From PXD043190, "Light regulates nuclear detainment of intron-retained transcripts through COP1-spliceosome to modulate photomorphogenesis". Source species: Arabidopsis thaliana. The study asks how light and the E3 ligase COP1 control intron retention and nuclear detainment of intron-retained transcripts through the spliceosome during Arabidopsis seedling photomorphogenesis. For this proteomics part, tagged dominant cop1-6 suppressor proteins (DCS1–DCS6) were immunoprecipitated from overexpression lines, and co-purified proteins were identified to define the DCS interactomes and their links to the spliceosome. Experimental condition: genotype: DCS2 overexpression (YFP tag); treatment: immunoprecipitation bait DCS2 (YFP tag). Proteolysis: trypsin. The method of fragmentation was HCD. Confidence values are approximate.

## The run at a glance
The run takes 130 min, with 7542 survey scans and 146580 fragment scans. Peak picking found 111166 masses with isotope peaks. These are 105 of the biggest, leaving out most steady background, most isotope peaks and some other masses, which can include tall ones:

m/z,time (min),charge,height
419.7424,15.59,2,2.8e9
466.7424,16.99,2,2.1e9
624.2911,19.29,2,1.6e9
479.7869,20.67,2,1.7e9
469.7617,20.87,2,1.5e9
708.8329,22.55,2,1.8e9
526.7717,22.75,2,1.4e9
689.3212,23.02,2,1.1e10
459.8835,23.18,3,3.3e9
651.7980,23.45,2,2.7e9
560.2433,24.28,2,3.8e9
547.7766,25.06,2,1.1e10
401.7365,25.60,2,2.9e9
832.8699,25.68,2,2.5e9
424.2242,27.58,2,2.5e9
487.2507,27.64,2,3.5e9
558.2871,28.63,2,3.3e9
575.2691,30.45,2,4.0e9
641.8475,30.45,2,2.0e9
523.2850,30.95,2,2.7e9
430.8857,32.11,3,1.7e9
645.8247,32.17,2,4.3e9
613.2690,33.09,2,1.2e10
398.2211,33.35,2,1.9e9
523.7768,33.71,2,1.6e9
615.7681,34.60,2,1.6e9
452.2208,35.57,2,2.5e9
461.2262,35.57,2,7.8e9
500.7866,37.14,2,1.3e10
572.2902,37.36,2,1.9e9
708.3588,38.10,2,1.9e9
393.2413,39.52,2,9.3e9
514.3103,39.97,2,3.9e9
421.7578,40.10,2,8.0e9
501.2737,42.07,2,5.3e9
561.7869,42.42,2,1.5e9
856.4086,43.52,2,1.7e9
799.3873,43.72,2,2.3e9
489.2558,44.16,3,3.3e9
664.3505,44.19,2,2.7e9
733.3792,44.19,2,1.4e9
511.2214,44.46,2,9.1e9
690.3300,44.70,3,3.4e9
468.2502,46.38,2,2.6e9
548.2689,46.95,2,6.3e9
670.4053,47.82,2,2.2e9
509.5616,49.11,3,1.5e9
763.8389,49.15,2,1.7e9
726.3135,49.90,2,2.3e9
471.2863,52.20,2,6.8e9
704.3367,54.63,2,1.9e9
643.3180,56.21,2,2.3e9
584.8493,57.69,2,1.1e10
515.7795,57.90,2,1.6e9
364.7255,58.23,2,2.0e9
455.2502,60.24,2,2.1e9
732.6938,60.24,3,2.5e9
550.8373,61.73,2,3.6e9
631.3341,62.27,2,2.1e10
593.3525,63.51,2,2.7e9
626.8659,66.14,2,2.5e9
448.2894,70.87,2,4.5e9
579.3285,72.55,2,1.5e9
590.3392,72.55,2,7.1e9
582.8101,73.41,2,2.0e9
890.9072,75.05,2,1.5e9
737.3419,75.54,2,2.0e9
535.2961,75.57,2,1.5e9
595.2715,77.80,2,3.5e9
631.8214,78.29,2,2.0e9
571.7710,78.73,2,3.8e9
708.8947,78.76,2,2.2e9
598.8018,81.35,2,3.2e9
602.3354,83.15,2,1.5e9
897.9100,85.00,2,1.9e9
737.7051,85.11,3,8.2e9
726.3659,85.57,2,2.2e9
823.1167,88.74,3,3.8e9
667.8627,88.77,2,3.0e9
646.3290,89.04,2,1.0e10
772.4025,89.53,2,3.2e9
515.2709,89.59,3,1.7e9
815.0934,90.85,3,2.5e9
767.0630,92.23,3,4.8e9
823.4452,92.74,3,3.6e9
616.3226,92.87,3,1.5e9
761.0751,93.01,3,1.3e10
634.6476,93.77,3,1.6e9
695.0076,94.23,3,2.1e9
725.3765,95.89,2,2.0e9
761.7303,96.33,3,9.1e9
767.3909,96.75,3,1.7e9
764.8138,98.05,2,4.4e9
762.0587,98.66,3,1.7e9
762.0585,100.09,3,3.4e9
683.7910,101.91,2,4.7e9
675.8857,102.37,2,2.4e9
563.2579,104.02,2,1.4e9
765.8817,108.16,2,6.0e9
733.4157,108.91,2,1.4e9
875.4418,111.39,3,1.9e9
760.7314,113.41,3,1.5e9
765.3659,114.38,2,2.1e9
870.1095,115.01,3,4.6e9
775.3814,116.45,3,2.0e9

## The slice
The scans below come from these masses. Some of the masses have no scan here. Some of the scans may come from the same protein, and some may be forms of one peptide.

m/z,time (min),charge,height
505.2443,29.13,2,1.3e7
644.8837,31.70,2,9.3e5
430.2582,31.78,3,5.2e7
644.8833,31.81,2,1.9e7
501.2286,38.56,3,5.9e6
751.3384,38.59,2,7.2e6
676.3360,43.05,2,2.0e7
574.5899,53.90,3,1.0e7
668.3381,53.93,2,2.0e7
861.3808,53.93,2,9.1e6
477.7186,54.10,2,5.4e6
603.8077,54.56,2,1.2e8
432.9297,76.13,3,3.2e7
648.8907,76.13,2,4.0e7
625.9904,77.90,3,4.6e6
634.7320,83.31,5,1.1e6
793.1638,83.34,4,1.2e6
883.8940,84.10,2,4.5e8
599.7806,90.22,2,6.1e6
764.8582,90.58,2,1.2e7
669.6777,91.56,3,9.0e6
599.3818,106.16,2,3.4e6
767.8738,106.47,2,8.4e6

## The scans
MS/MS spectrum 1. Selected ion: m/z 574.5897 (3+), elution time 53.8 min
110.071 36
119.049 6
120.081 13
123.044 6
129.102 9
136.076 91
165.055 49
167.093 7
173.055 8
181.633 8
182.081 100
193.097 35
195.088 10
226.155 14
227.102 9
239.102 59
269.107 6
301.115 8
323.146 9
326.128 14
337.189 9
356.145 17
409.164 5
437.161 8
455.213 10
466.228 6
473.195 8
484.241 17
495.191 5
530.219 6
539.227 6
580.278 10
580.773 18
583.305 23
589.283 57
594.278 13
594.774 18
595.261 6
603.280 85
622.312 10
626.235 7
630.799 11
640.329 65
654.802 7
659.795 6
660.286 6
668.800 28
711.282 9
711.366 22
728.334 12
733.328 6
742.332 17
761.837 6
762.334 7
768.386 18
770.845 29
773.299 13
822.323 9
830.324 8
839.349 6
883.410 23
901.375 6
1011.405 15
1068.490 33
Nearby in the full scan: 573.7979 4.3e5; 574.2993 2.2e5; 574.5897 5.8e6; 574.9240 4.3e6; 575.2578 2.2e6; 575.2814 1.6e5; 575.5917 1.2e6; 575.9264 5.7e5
Ion assignments:
y1: 182.081
y2: 239.102
y6^2: 356.145
y7: 839.349
y9: 1011.405
b2: 226.155
b4: 484.241
b5: 583.305
b6: 640.329
b7: 711.366
b8: 768.386
b9: 883.410
b11: 1068.490
b12^2: 603.280
b13^2: 668.800
b14^2: 742.332
b15^2: 770.845
y7-NH3: 822.323
b3-H2O: 337.189
b4-H2O: 466.228
b6-H2O: 622.312
b12-H2O^2: 594.278
b12-NH3^2: 594.774
b13-H2O^2: 659.795
b13-NH3^2: 660.286
b14-H2O^2: 733.328
b15-H2O^2: 761.837
b15-NH3^2: 762.334
int(GH-CO): 167.093
int(GD): 173.055
int(GH): 195.088
int(PE): 227.102
int(HM): 269.107
int(GDQ): 301.115
int(QGH): 323.146
int(GHM): 326.128
int(PEEV): 455.213
int(GHMF): 473.195
imm(H): 110.071
imm(F): 120.081
imm(Y): 136.076
Putative IDs: {"KPEEVGAGDQGHMFGY": "99%"}

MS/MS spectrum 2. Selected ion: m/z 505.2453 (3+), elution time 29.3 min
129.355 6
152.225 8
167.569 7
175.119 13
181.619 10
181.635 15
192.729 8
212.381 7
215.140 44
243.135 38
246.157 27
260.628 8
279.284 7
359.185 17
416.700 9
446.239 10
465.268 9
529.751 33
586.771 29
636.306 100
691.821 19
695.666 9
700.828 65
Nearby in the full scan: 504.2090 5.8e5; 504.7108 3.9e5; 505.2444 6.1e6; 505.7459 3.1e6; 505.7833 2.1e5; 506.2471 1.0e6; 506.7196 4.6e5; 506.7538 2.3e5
Ion assignments:
y1: 175.119
y2: 246.157
y4: 446.239
y6^2: 359.185
y7^2: 416.700
y9^2: 529.751
y10^2: 586.771
y11^2: 636.306
y12^2: 700.828
b2: 243.135
y12-H2O^2: 691.821
a2: 215.140
Putative IDs: {"IEVNPEDRDAEAR": "99%"}

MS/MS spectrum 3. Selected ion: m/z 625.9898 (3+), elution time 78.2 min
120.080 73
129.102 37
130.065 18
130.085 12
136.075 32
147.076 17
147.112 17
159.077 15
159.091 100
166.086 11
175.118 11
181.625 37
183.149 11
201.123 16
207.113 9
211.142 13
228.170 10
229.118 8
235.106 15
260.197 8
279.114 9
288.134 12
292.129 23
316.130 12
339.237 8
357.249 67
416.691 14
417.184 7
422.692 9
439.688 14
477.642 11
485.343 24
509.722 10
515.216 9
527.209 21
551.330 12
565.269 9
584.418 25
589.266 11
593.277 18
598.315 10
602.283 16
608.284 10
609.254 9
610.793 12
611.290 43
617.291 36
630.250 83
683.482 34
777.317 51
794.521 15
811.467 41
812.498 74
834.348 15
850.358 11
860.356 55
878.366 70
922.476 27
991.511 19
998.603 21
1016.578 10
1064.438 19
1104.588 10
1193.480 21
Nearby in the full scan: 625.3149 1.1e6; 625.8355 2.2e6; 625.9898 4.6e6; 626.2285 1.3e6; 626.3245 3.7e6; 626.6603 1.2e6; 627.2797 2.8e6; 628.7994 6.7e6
Ion assignments:
y1: 147.112
y2: 260.197
y3: 357.249
y4: 485.343
y5: 584.418
y6: 683.482
y8: 998.603
b5: 515.216
b6: 630.250
b7: 777.317
b8: 878.366
b8^2: 439.688
b9: 1064.438
b10: 1193.480
y1-H2O: 129.102
y1-NH3: 130.085
y3-H2O: 339.237
y7-H2O: 794.521
b8-H2O: 860.356
int(PL-CO): 183.149
int(EV-CO): 201.123
int(PL): 211.142
int(VK): 228.170
int(EV): 229.118
int(TW): 288.134
int(WE): 316.130
imm(F): 120.080
imm(W): 159.091
Putative IDs: {"GRDDADFTWEVVKPLK": "99%"}

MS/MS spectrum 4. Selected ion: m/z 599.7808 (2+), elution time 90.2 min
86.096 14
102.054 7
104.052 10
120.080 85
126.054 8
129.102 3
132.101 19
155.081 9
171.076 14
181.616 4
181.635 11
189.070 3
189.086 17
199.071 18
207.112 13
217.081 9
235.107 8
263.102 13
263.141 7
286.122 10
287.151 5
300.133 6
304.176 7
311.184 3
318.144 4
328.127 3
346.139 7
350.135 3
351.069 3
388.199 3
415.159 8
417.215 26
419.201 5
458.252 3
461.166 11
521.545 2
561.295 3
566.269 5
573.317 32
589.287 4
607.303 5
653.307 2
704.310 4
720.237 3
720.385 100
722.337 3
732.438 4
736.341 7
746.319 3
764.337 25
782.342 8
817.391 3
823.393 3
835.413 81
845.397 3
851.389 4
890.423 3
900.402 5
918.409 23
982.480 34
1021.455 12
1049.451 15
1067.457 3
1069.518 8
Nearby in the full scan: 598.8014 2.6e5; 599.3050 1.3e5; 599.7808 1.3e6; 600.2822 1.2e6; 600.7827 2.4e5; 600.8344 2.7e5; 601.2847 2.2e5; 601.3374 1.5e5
Ion assignments:
y1: 132.101
y2: 263.141
y4: 417.215
y5: 573.317
y6: 720.385
y7: 835.413
y8: 982.480
y9: 1069.518
b2: 217.081
b6: 782.342
b9: 1067.457
b2-H2O: 199.071
b3-H2O: 346.139
b4-H2O: 461.166
b6-H2O: 764.337
b8-H2O: 918.409
b9-H2O: 1049.451
a1: 102.054
a2: 189.086
int(PG): 155.081
int(GM): 189.070
int(SF-CO): 207.112
int(SF): 235.107
int(FD): 263.102
int(PGM): 286.122
int(FR): 304.176
int(RPG): 311.184
int(SFD): 350.135
int(DFR): 419.201
int(FRPG): 458.252
int(FDFR): 566.269
imm(L/I): 86.096
imm(M): 104.052
imm(F): 120.080
Putative IDs: {"ESFDFRPGMI": "99%"}

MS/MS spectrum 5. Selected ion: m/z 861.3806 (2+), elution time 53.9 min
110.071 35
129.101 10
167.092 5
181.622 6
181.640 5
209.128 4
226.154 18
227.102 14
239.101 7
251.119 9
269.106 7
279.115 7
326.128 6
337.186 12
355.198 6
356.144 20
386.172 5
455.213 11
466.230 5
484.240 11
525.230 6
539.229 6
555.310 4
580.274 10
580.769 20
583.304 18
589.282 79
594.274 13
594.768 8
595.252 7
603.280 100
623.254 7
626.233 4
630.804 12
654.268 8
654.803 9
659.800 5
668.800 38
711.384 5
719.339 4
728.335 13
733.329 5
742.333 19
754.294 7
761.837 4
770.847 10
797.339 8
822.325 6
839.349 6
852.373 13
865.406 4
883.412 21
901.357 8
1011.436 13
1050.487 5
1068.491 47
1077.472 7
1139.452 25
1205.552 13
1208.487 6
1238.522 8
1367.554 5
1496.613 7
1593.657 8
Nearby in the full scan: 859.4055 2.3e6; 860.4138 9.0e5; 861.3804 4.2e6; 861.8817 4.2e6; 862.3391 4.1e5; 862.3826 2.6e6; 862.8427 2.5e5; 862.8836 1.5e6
Same neutral mass as scan 1, in a different charge state and at about the same time. The peaks in common include scan 1's b9, b11, b12^2, b13^2, b14^2, b15^2, y2 and y7.
Ion assignments:
y2: 239.101
y3: 386.172
y5: 654.268
y7: 839.349
y11: 1139.452
y12: 1238.522
y13: 1367.554
y14: 1496.613
y15: 1593.657
y15^2: 797.339
b2: 226.154
b3: 355.198
b4: 484.240
b5: 583.304
b9: 883.412
b11: 1068.491
b12: 1205.552
b12^2: 603.280
b13^2: 668.800
b14^2: 742.333
b15^2: 770.847
y7-NH3: 822.325
b2-NH3: 209.128
b3-H2O: 337.186
b4-H2O: 466.230
b9-H2O: 865.406
b11-H2O: 1050.487
b12-H2O^2: 594.274
b12-NH3^2: 594.768
b13-H2O^2: 659.800
b14-H2O^2: 733.329
b15-H2O^2: 761.837
a5: 555.310
parent-H2O^2: 852.373
int(PE): 227.102
int(MF-CO): 251.119
int(HM): 269.106
int(MF): 279.115
int(GHM): 326.128
int(PEE): 356.144
int(PEEV): 455.213
imm(H): 110.071
Putative IDs: {"KPEEVGAGDQGHMFGY": "99%"}

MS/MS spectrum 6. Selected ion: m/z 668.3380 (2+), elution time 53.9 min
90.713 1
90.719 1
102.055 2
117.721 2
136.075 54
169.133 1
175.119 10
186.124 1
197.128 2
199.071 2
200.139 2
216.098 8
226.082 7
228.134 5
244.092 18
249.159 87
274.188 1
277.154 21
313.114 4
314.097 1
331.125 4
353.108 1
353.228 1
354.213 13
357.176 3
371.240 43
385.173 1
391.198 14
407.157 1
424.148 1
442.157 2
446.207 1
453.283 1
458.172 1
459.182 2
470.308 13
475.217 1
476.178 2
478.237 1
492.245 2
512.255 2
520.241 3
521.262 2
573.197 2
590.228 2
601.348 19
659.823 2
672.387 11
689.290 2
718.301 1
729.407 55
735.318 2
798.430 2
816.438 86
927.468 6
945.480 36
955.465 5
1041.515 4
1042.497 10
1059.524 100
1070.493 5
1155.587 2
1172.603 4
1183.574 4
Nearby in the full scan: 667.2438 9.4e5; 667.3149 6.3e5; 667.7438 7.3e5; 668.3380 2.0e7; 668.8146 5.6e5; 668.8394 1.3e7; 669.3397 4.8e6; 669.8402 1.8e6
Ion assignments:
y1: 175.119
y2: 274.188
y3: 371.240
y4: 470.308
y5: 601.348
y6: 672.387
y7: 729.407
y8: 816.438
y9: 945.480
y10: 1059.524
y11: 1172.603
b2: 277.154
b3: 391.198
b4: 520.241
y3-H2O: 353.228
y3-NH3: 354.213
y4-NH3: 453.283
y8-H2O: 798.430
y9-H2O: 927.468
y10-H2O: 1041.515
y10-NH3: 1042.497
y10-H2O^2: 521.262
y11-NH3: 1155.587
b7-NH3: 718.301
a2: 249.159
a4: 492.245
parent-NH3^2: 659.823
int(VP-CO): 169.133
int(VP): 197.128
int(IN-CO): 200.139
int(SGA): 216.098
int(NE-H2O): 226.082
int(IN): 228.134
int(NE): 244.092
int(NES-H2O): 313.114
int(NES): 331.125
int(INE): 357.176
imm(E): 102.055
imm(Y): 136.075
Putative IDs: {"YINESGAMVPVR": "99%"}

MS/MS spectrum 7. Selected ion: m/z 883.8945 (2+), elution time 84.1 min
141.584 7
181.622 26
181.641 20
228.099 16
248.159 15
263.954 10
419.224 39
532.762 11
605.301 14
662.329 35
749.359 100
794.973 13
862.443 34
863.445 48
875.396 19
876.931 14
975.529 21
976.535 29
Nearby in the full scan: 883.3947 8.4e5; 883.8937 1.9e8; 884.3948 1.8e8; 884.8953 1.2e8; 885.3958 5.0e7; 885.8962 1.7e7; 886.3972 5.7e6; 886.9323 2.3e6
Ion assignments: none
Putative IDs: unidentified

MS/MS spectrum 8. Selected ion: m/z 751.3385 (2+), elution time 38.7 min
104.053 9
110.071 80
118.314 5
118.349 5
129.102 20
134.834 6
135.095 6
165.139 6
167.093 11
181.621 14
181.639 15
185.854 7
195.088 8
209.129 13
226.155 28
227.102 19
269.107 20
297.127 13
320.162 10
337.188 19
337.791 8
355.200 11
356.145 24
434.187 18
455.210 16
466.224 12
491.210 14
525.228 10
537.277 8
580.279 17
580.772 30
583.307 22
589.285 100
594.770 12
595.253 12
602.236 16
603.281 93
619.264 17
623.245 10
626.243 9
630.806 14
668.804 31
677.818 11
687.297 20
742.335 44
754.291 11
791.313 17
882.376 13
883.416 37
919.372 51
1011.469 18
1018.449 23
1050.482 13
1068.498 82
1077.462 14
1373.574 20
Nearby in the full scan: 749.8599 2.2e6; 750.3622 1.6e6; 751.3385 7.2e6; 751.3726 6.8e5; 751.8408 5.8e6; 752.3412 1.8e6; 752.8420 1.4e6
Relative to scan 5, this peptide measures about 220.08 Da lighter. Shared peaks include that scan's b2, b3, b5, b9, b11, b12^2 and b13^2. Moved by the same mass: that scan's y5 to 434.187 (y3 here), y7 to 619.264 (y5 here), y11 to 919.372 (y9 here), y12 to 1018.449 (y10 here), y15 to 1373.574 (y13 here).
Ion assignments:
y2: 297.127
y3: 434.187
y4: 491.210
y5: 619.264
y7: 791.313
y9: 919.372
y10: 1018.449
y13: 1373.574
y13^2: 687.297
b2: 226.155
b3: 355.200
b5: 583.307
b9: 883.416
b10: 1011.469
b11: 1068.498
b12^2: 603.281
b13^2: 668.804
y5-NH3: 602.236
b2-NH3: 209.129
b3-H2O: 337.188
b4-H2O: 466.224
b11-H2O: 1050.482
b12-NH3^2: 594.770
parent-H2O^2: 742.335
int(GH-CO): 167.093
int(GH): 195.088
int(PE): 227.102
int(HM): 269.107
int(PEE): 356.145
int(PEEV): 455.210
imm(M): 104.053
imm(H): 110.071
Putative IDs: {"KPEEVGAGDQGHMF": "99%"}

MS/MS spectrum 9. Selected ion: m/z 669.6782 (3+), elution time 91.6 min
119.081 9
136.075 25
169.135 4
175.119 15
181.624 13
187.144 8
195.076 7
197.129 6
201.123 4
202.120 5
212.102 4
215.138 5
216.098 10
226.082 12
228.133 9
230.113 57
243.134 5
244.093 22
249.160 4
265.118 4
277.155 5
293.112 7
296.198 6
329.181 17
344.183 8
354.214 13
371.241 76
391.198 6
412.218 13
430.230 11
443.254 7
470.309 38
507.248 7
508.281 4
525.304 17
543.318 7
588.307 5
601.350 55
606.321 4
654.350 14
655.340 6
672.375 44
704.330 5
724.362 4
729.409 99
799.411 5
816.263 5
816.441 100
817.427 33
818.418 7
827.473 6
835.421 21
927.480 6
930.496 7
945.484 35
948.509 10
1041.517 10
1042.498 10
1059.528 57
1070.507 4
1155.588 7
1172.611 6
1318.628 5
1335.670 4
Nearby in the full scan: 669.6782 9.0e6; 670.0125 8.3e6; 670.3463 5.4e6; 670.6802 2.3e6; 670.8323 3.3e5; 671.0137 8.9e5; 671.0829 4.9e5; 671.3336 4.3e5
Against scan 6, this peptide measures about 671.35 Da heavier. The peaks in common include scan 6's y3, y4, y5, y7, y8, y9, y10 and y11. Moved by the same mass: scan 6's b2 to 948.509 (b8 here).
Ion assignments:
y1: 175.119
y3: 371.241
y4: 470.309
y5: 601.350
y7: 729.409
y8: 816.441
y9: 945.484
y10: 1059.528
y11: 1172.611
y12: 1335.670
b2: 230.113
b3: 329.181
b4: 430.230
b5: 543.318
b7: 835.421
b8: 948.509
y3-NH3: 354.214
y8-NH3: 799.411
y9-H2O: 927.480
y10-H2O: 1041.517
y10-NH3: 1042.498
y11-NH3: 1155.588
b2-H2O: 212.102
b4-H2O: 412.218
b5-H2O: 525.304
b6-H2O: 654.350
b8-H2O: 930.496
b12-NH3: 1318.628
a2: 202.120
int(VP-CO): 169.135
int(TI-CO): 187.144
int(VP): 197.129
int(VT): 201.123
int(TI): 215.138
int(SGA): 216.098
int(NE-H2O): 226.082
int(QV): 228.133
int(IE): 243.134
int(NE): 244.093
int(YI-CO): 249.160
int(EY-CO): 265.118
int(YI): 277.155
int(EY): 293.112
int(VPV): 296.198
int(TIE): 344.183
int(YIN): 391.198
int(VTIE): 443.254
int(TIEY): 507.248
imm(Y): 136.075
Putative IDs: {"TQVTIEYINESGAMVPVR": "99%"}

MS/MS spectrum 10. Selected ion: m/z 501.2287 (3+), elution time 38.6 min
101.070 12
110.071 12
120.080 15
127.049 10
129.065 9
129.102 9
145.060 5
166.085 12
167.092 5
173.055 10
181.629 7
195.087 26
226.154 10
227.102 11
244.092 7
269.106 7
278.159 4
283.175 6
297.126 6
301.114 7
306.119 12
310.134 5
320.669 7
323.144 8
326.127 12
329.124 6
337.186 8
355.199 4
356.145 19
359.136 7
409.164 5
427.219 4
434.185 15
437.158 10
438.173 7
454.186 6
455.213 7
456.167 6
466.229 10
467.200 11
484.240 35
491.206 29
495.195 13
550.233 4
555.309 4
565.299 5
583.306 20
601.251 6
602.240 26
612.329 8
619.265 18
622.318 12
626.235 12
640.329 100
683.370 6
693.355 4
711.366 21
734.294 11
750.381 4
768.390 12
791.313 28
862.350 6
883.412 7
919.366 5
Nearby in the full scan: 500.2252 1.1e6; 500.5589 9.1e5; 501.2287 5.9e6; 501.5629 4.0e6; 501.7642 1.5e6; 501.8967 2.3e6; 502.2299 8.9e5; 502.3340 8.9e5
The same neutral mass as scan 8, at another charge and at about the same time. Shared peaks include scan 8's b5, b9, y2, y3, y4, y5, y7 and y9.
Ion assignments:
y1: 166.085
y2: 297.126
y3: 434.185
y4: 491.206
y5: 619.265
y5^2: 310.134
y6: 734.294
y7: 791.313
y8: 862.350
y9: 919.366
b2: 226.154
b3: 355.199
b4: 484.240
b5: 583.306
b6: 640.329
b6^2: 320.669
b7: 711.366
b8: 768.390
b9: 883.412
y5-NH3: 602.240
y6-NH3^2: 359.136
b3-H2O: 337.186
b4-H2O: 466.229
b5-H2O: 565.299
b6-H2O: 622.318
b7-H2O: 693.355
b8-H2O: 750.381
a5: 555.309
a7: 683.370
int(GA): 129.065
int(GD-CO): 145.060
int(GH-CO): 167.092
int(GD): 173.055
int(GH): 195.087
int(PE): 227.102
int(DQ): 244.092
int(HM): 269.106
int(GDQ): 301.114
int(QGH): 323.144
int(GHM): 326.127
int(PEE): 356.145
int(DQGH): 438.173
int(QGHM): 454.186
int(PEEV): 455.213
imm(Q): 101.070
imm(H): 110.071
imm(F): 120.080
Putative IDs: {"KPEEVGAGDQGHMF": "99%"}

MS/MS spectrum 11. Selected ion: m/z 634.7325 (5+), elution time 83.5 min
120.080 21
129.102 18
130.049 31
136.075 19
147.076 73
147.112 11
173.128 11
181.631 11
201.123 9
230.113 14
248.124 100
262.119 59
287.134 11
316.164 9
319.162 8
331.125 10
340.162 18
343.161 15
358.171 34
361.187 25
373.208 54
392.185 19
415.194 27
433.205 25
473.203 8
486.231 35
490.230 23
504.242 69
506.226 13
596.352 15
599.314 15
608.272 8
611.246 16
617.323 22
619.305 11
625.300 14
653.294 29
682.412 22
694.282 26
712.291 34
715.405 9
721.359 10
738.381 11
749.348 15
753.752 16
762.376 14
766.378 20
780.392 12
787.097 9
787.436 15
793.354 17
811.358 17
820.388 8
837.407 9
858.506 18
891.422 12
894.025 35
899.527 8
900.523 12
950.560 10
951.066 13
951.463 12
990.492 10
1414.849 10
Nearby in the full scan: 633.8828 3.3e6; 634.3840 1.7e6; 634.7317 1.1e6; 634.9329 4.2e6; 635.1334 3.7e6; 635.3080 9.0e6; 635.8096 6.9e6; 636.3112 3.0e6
Ion assignments:
y1: 147.112
y3: 373.208
y6: 682.412
y15^2: 858.506
y16^2: 894.025
y16^3: 596.352
y17^2: 950.560
y19^3: 715.405
y21^3: 787.097
b2: 230.113
b5: 611.246
b6: 712.291
b7: 811.358
y1-H2O: 129.102
b6-H2O: 694.282
b7-H2O: 793.354
int(TND): 331.125
y21^3 13C: 787.436
y17^2 13C: 951.066
Putative IDs: {"TQHDETVTNDEIAADLKEHVIKPVIPEK": "90%"}

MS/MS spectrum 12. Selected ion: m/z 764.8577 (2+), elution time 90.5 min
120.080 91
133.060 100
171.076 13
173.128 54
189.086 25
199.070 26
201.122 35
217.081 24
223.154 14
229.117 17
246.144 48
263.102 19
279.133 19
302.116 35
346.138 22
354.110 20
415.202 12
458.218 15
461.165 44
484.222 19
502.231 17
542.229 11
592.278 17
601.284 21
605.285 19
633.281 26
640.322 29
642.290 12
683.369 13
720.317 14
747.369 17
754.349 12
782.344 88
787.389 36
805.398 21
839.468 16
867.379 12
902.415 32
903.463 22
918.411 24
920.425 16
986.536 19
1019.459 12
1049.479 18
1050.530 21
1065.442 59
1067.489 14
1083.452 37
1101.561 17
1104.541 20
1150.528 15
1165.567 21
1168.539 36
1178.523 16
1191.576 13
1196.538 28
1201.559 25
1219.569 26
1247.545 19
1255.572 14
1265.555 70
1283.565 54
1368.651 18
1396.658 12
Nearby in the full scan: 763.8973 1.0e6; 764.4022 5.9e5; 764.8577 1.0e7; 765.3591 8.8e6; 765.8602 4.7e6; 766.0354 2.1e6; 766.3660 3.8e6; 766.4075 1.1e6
Relative to scan 4, this peptide measures about 330.15 Da heavier. Shared peaks include that scan's b2 and b6. Moved by the same mass: scan 4's y4 to 747.369 (y7 here), y5 to 903.463 (y8 here), y6 to 1050.530 (y9 here), y7 to 1165.567 (y10 here).
Ion assignments:
y1: 133.060
y2: 246.144
y7: 747.369
y8: 903.463
y9: 1050.530
y10: 1165.567
b2: 217.081
b6: 782.344
b9: 1083.452
b9^2: 542.229
b10: 1196.538
b11: 1283.565
b11^2: 642.290
b12: 1396.658
y2-NH3: 229.117
y6-NH3: 633.281
y7-CH4SO: 683.369
y8-CH4SO: 839.468
y9-CH4SO: 986.536
y10-CH4SO: 1101.561
b2-H2O: 199.070
b3-H2O: 346.138
b4-H2O: 461.165
b8-H2O: 918.411
b9-CH4SO: 1019.459
b9-H2O: 1065.442
b10-H2O: 1178.523
b11-CH4SO: 1219.569
b11-H2O: 1265.555
a2: 189.086
a6: 754.349
a10: 1168.539
a11: 1255.572
a12: 1368.651
int(IS-CO): 173.128
int(IS): 201.122
int(FD): 263.102
int(PGM[Oxidation]): 302.116
int(PGM[Oxidation]I): 415.202
int(RPGM[Oxidation]): 458.218
int(PGM[Oxidation]IS): 502.231
imm(F): 120.080
Putative IDs: {"ESFDFRPGM[Oxidation]ISIN": "99%"}

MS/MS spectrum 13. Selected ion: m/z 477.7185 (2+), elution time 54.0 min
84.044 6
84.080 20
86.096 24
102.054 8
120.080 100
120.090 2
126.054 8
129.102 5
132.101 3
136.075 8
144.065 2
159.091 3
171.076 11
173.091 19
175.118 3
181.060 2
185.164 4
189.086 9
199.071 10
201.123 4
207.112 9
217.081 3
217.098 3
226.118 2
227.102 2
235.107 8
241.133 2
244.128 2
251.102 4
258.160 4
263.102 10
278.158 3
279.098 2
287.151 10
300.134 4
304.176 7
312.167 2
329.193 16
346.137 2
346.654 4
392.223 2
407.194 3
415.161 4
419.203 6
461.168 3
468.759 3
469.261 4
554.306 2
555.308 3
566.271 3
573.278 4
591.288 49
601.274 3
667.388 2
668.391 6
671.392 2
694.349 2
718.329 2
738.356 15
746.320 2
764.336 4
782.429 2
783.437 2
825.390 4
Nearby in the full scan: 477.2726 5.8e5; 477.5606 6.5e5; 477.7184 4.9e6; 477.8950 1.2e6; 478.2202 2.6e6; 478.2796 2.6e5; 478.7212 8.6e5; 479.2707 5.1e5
Relative to scan 4, the neutral mass is about 244.12 Da lighter. Recurring here: scan 4's b2. Moved by the same mass: that scan's y4 to 173.091 (y2 here), y5 to 329.193 (y3 here), y7 to 591.288 (y5 here), y8 to 738.356 (y6 here), y9 to 825.390 (y7 here).
Ion assignments:
y2: 173.091
y3: 329.193
y5: 591.288
y6: 738.356
y7: 825.390
b2: 217.081
y3-NH3: 312.167
y5-H2O: 573.278
b2-H2O: 199.071
b3-H2O: 346.137
b4-H2O: 461.168
b6-H2O: 764.336
a1: 102.054
a2: 189.086
int(SF-CO): 207.112
int(SF-H2O): 217.098
int(SF): 235.107
int(FD): 263.102
int(FR): 304.176
int(DFR): 419.203
int(FDFR): 566.271
imm(E-H2O): 84.044
imm(F): 120.080
Putative IDs: {"ESFDFRPG": "99%"}

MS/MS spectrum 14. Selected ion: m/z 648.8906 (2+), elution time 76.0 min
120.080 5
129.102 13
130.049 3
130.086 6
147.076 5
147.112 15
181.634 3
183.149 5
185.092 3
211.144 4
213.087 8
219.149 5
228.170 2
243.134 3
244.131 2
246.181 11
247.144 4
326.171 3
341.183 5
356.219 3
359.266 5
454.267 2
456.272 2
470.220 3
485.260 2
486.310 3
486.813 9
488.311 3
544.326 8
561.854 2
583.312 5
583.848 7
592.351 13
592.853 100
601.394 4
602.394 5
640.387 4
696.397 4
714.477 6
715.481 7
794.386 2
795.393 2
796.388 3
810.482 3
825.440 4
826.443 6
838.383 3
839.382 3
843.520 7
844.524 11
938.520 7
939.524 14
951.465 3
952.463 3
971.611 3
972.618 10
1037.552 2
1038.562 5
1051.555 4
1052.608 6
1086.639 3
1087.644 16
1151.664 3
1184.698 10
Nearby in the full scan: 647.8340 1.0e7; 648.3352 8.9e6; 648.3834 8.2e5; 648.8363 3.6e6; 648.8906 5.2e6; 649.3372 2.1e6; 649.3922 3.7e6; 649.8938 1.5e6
Ion assignments:
y1: 147.112
y2: 246.181
y3: 359.266
y4: 488.311
y5: 601.394
y6: 714.477
y7: 843.520
y8: 971.611
y8^2: 486.310
y9: 1086.639
y10^2: 592.351
b2: 211.144
b3: 326.171
b4: 454.267
b5: 583.312
b6: 696.397
b8: 938.520
y1-H2O: 129.102
y1-NH3: 130.086
y2-H2O: 228.170
a2: 183.149
parent-NH3^2: 640.387
int(PDK): 341.183
int(EIL): 356.219
int(EILE): 485.260
Putative IDs: {"IPDKEILEIVK": "99%"}

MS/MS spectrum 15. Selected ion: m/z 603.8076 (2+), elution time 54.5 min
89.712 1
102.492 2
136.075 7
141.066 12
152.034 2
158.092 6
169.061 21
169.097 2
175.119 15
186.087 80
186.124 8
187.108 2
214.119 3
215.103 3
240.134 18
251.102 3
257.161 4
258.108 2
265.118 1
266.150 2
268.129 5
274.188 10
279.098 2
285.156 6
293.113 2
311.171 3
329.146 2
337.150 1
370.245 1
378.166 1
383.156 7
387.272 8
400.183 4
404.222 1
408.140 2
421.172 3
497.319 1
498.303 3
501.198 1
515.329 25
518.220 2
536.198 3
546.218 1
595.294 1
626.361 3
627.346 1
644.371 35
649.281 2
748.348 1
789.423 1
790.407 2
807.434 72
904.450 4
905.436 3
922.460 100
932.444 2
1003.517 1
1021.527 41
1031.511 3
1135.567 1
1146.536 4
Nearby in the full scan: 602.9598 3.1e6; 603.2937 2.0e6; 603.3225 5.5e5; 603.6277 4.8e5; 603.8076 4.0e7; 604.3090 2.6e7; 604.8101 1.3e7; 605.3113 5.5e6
Ion assignments:
y1: 175.119
y2: 274.188
y3: 387.272
y4: 515.329
y5: 644.371
y6: 807.434
y6^2: 404.222
y7: 922.460
y8: 1021.527
y9: 1135.567
b2: 186.087
b3: 285.156
b4: 400.183
y3-NH3: 370.245
y4-H2O: 497.319
y4-NH3: 498.303
y5-H2O: 626.361
y5-NH3: 627.346
y6-H2O: 789.423
y6-NH3: 790.407
y7-H2O: 904.450
y7-NH3: 905.436
y8-H2O: 1003.517
b2-NH3: 169.061
b3-NH3: 268.129
b4-NH3: 383.156
b5-NH3: 546.218
a2: 158.092
a3: 257.161
parent-NH3^2: 595.294
int(NV-CO): 186.124
int(VD-CO): 187.108
int(NV): 214.119
int(VD): 215.103
int(DY-CO): 251.102
int(EQ): 258.108
int(YE-CO): 265.118
int(DY): 279.098
int(YE): 293.113
int(NVD): 329.146
int(VDY): 378.166
int(DYE): 408.140
int(YEQ): 421.172
int(DYEQ): 536.198
imm(Y): 136.075
Putative IDs: {"ANVDYEQIVR": "99%"}

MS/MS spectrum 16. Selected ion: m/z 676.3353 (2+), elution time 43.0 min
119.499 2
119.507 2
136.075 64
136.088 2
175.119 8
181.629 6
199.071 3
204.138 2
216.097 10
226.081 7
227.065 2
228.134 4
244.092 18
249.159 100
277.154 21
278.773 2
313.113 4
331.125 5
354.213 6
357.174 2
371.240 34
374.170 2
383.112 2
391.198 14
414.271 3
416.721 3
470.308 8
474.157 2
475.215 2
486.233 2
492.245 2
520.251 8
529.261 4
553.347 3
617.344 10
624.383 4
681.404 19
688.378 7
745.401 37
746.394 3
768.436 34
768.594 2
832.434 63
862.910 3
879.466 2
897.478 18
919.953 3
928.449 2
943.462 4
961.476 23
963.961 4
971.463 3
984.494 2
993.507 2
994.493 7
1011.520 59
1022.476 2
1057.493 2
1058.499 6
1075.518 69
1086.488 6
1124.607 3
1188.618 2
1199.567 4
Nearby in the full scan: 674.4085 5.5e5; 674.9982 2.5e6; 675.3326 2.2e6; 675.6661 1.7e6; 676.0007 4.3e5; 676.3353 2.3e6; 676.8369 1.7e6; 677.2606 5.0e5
Against scan 6, this peptide measures about 15.99 Da heavier. Shared peaks include that scan's b2, b3, y1, y3 and y4. Shifted by that mass: that scan's y5 to 617.344, y6 to 688.378, y7 to 745.401, y8 to 832.434, y9 to 961.476.
Ion assignments:
y1: 175.119
y3: 371.240
y4: 470.308
y5: 617.344
y6: 688.378
y7: 745.401
y8: 832.434
y8^2: 416.721
y9: 961.476
y10: 1075.518
b2: 277.154
b3: 391.198
y3-NH3: 354.213
y5-CH4SO: 553.347
y6-CH4SO: 624.383
y7-CH4SO: 681.404
y8-CH4SO: 768.436
y9-CH4SO: 897.478
y9-H2O: 943.462
y10-CH4SO: 1011.520
y10-NH3: 1058.499
y10-H2O^2: 529.261
y11-CH4SO: 1124.607
b3-NH3: 374.170
a2: 249.159
int(SGA): 216.097
int(NE-H2O): 226.081
int(IN): 228.134
int(NE): 244.092
int(NES-H2O): 313.113
int(NES): 331.125
int(INE): 357.174
imm(Y): 136.075
Putative IDs: {"YINESGAM[Oxidation]VPVR": "99%"}

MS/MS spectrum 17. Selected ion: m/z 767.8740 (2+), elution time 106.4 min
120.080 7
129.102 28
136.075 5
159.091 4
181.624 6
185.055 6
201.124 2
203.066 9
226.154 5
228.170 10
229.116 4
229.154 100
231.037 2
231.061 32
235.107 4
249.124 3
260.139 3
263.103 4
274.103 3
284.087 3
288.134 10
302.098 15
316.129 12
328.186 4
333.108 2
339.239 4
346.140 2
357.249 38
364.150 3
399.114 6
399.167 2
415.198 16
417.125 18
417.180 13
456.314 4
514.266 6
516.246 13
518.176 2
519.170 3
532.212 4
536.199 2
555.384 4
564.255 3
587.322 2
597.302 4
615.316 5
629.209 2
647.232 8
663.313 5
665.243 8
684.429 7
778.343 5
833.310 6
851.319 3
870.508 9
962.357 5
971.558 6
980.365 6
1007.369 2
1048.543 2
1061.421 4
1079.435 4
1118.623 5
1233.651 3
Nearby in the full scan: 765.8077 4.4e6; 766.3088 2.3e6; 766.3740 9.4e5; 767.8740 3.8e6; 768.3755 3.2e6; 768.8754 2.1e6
Ion assignments:
y2: 229.154
y3: 357.249
y4: 456.314
y5: 555.384
y6: 684.429
y7: 870.508
y8: 971.558
y9: 1118.623
y10: 1233.651
b2: 231.061
b3: 302.098
b4: 417.125
b6: 665.243
b7: 851.319
b8: 980.365
b9: 1079.435
y3-H2O: 339.239
b3-H2O: 284.087
b4-H2O: 399.114
b6-H2O: 647.232
b7-H2O: 833.310
b8-H2O: 962.357
b9-H2O: 1061.421
a2: 203.066
a3: 274.103
int(KP): 226.154
int(VK): 228.170
int(DF-CO): 235.107
int(FT): 249.124
int(TW-CO): 260.139
int(DF): 263.103
int(TW): 288.134
int(WE): 316.129
int(EVV): 328.186
int(DFT-H2O): 346.140
int(DFT): 364.150
int(TWE-H2O): 399.167
int(WEV): 415.198
int(TWE): 417.180
int(WEVV): 514.266
int(TWEV): 516.246
imm(F): 120.080
imm(W): 159.091
Putative IDs: {"DDADFTWEVVKPL": "99%"}

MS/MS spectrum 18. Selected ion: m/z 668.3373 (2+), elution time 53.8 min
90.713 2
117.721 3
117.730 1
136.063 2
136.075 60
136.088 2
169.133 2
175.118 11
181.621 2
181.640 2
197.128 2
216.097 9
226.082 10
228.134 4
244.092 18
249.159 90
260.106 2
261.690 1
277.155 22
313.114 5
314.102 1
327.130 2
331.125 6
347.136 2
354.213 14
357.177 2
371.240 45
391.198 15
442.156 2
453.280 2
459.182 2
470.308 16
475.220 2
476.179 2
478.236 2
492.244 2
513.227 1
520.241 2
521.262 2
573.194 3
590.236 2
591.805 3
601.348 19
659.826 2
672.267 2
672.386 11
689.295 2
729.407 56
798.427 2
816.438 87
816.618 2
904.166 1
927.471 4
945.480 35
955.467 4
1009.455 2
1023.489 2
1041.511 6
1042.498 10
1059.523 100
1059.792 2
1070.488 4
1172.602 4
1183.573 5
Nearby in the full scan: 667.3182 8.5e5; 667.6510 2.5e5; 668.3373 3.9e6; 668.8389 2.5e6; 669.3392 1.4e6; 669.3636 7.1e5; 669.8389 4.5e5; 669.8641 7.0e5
The same precursor as scan 6 and at about the same time. Recurring here: scan 6's y4, y5, y6, y7, y8, y9, y10 and y11.
Ion assignments:
y1: 175.118
y3: 371.240
y4: 470.308
y5: 601.348
y6: 672.386
y7: 729.407
y8: 816.438
y9: 945.480
y10: 1059.523
y11: 1172.602
b2: 277.155
b3: 391.198
b4: 520.241
y3-NH3: 354.213
y4-NH3: 453.280
y8-H2O: 798.427
y9-H2O: 927.471
y10-H2O: 1041.511
y10-NH3: 1042.498
y10-H2O^2: 521.262
a2: 249.159
a4: 492.244
parent-NH3^2: 659.826
int(VP-CO): 169.133
int(VP): 197.128
int(SGA): 216.097
int(NE-H2O): 226.082
int(IN): 228.134
int(NE): 244.092
int(GAM): 260.106
int(NES-H2O): 313.114
int(NES): 331.125
int(SGAM): 347.136
int(INE): 357.177
imm(Y): 136.075
Putative IDs: {"YINESGAMVPVR": "99%"}

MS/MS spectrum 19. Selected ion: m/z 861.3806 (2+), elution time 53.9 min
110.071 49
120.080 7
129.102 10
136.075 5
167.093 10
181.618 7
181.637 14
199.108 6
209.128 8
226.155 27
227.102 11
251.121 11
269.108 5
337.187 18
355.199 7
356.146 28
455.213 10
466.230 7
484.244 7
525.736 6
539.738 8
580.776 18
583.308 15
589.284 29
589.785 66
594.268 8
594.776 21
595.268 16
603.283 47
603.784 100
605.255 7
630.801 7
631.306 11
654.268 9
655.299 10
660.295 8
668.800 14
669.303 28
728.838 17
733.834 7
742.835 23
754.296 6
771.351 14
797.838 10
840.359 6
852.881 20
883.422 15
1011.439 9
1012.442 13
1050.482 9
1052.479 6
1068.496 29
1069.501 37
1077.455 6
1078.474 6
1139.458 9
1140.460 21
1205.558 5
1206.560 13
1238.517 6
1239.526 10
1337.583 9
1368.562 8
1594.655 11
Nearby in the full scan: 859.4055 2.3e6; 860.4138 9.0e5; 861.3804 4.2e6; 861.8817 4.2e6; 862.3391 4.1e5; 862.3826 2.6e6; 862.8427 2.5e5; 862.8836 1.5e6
The same precursor as scan 5 and at about the same time. Shared peaks include that scan's b9, b11, b12, b12^2, b13^2, y5, y11 and y12.
Ion assignments:
y5: 654.268
y11: 1139.458
y12: 1238.517
b2: 226.155
b3: 355.199
b4: 484.244
b5: 583.308
b9: 883.422
b11: 1068.496
b12: 1205.558
b12^2: 603.283
b13^2: 668.800
b2-NH3: 209.128
b3-H2O: 337.187
b4-H2O: 466.230
b11-H2O: 1050.482
b12-H2O^2: 594.268
b12-NH3^2: 594.776
b13-NH3^2: 660.295
b14-NH3^2: 733.834
parent-NH3^2: 852.881
int(PEE): 356.146
int(PEEV): 455.213
imm(H): 110.071
imm(F): 120.080
imm(Y): 136.075
b11 13C: 1069.501
Putative IDs: {"KPEEVGAGDQGHMFGY": "99%"}

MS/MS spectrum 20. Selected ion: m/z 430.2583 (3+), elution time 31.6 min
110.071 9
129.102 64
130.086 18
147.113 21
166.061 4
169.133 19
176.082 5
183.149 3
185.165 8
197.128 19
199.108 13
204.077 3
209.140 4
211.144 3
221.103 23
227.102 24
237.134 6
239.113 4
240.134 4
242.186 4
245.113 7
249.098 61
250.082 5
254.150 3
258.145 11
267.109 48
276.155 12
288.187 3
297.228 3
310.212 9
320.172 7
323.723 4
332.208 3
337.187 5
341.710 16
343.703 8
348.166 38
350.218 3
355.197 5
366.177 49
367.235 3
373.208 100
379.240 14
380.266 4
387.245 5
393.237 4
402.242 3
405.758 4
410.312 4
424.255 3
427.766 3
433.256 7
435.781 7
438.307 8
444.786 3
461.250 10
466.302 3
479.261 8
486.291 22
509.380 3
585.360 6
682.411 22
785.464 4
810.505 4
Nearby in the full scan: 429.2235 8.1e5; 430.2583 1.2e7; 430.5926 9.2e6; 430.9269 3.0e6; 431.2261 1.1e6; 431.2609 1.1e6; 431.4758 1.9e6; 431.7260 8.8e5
Relative to scan 11, this peptide measures about 1880.87 Da lighter. The peaks in common include that scan's y1, y3 and y6.
Ion assignments:
y1: 147.113
y2: 276.155
y3: 373.208
y4: 486.291
y5: 585.360
y6: 682.411
y6^2: 341.710
y7: 810.505
y7^2: 405.758
y10^3: 387.245
b2: 267.109
b3: 366.177
b4: 479.261
b4^2: 240.134
b7^2: 402.242
y1-H2O: 129.102
y1-NH3: 130.086
y2-H2O: 258.145
y3-H2O: 355.197
b2-H2O: 249.098
b3-H2O: 348.166
b4-H2O: 461.250
b6-H2O^2: 343.703
b7-H2O: 785.464
b7-H2O^2: 393.237
a2: 239.113
parent-H2O^3: 424.255
int(PV-CO): 169.133
int(IP-CO): 183.149
int(PV): 197.128
int(PE-CO): 199.108
int(HV-CO): 209.140
int(IP): 211.144
int(PE): 227.102
int(HV): 237.134
int(IK): 242.186
int(PVI): 310.212
int(HVI): 350.218
int(VIKP): 438.307
imm(H): 110.071
Putative IDs: {"EHVIKPVIPEK": "99%"}

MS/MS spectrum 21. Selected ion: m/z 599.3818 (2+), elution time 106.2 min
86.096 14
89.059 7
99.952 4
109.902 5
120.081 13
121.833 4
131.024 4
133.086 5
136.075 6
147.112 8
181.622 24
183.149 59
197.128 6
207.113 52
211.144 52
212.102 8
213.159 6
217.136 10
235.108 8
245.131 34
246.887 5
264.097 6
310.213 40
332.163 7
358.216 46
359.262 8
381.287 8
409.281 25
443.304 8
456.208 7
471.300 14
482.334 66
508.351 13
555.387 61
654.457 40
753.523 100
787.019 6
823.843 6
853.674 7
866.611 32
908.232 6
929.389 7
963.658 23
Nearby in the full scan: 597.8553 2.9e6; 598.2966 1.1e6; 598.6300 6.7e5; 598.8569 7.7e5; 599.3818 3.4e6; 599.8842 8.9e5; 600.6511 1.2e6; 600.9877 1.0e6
Ion assignments:
y1: 147.112
y3: 359.262
y5: 555.387
y6: 654.457
y7: 753.523
y8: 866.611
y9: 963.658
y9^2: 482.334
b2: 235.108
b3: 332.163
a2: 207.113
int(PL-CO): 183.149
int(VP): 197.128
int(PL): 211.144
int(LV): 213.159
int(PLV): 310.213
int(FPL): 358.216
int(PLVV): 409.281
imm(L/I): 86.096
imm(F): 120.081
Putative IDs: {"SFPLVVPVIVK": "99%"}

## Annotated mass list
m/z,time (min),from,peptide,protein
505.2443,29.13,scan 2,IEVNPEDRDAEAR,TFCD
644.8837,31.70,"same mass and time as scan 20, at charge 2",EHVIKPVIPEK,METK4 (or a close relative)
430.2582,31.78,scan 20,EHVIKPVIPEK,METK4 (or a close relative)
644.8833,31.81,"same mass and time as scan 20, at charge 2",EHVIKPVIPEK,METK4 (or a close relative)
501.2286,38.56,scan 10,KPEEVGAGDQGHMF,METK4
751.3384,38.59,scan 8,KPEEVGAGDQGHMF,METK4
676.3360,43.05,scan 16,YINESGAM[Oxidation]VPVR,METK4
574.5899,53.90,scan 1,KPEEVGAGDQGHMFGY,METK4
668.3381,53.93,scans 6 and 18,YINESGAMVPVR,METK4
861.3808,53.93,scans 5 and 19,KPEEVGAGDQGHMFGY,METK4
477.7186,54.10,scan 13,ESFDFRPG,METK4 (or a close relative)
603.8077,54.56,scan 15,ANVDYEQIVR,METK4
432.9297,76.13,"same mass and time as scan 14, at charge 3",IPDKEILEIVK,METK4
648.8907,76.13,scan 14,IPDKEILEIVK,METK4
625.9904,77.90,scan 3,GRDDADFTWEVVKPLK,METK4
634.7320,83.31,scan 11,TQHDETVTNDEIAADLKEHVIKPVIPEK,METK4
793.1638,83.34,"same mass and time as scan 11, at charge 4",TQHDETVTNDEIAADLKEHVIKPVIPEK,METK4
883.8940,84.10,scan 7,no label,-
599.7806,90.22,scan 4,ESFDFRPGMI,METK4
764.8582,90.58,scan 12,ESFDFRPGM[Oxidation]ISIN,METK4
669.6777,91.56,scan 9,TQVTIEYINESGAMVPVR,METK4
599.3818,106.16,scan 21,SFPLVVPVIVK,TFCD
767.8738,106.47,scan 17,DDADFTWEVVKPL,METK4

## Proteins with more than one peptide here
- Scans 1, 3, 4, 5, 6, 8, 9, 10, 11, 12, 13, 14, 15, 16, 17, 18, 19 and 20: 13 peptides of S-adenosylmethionine synthase 4 (METK4, Q9LUT2). These scans cover residues 61-70, 114-129, 170-187, 195-222, 328-351 and 372-387 of its 393 residues. 2 of the peptides could also come from a close relative.
- Scans 2 and 21: 2 peptides of Tubulin-folding cofactor D (TFCD, Q8L5R3). These scans cover residues 473-483 and 820-832 of its 1254 residues.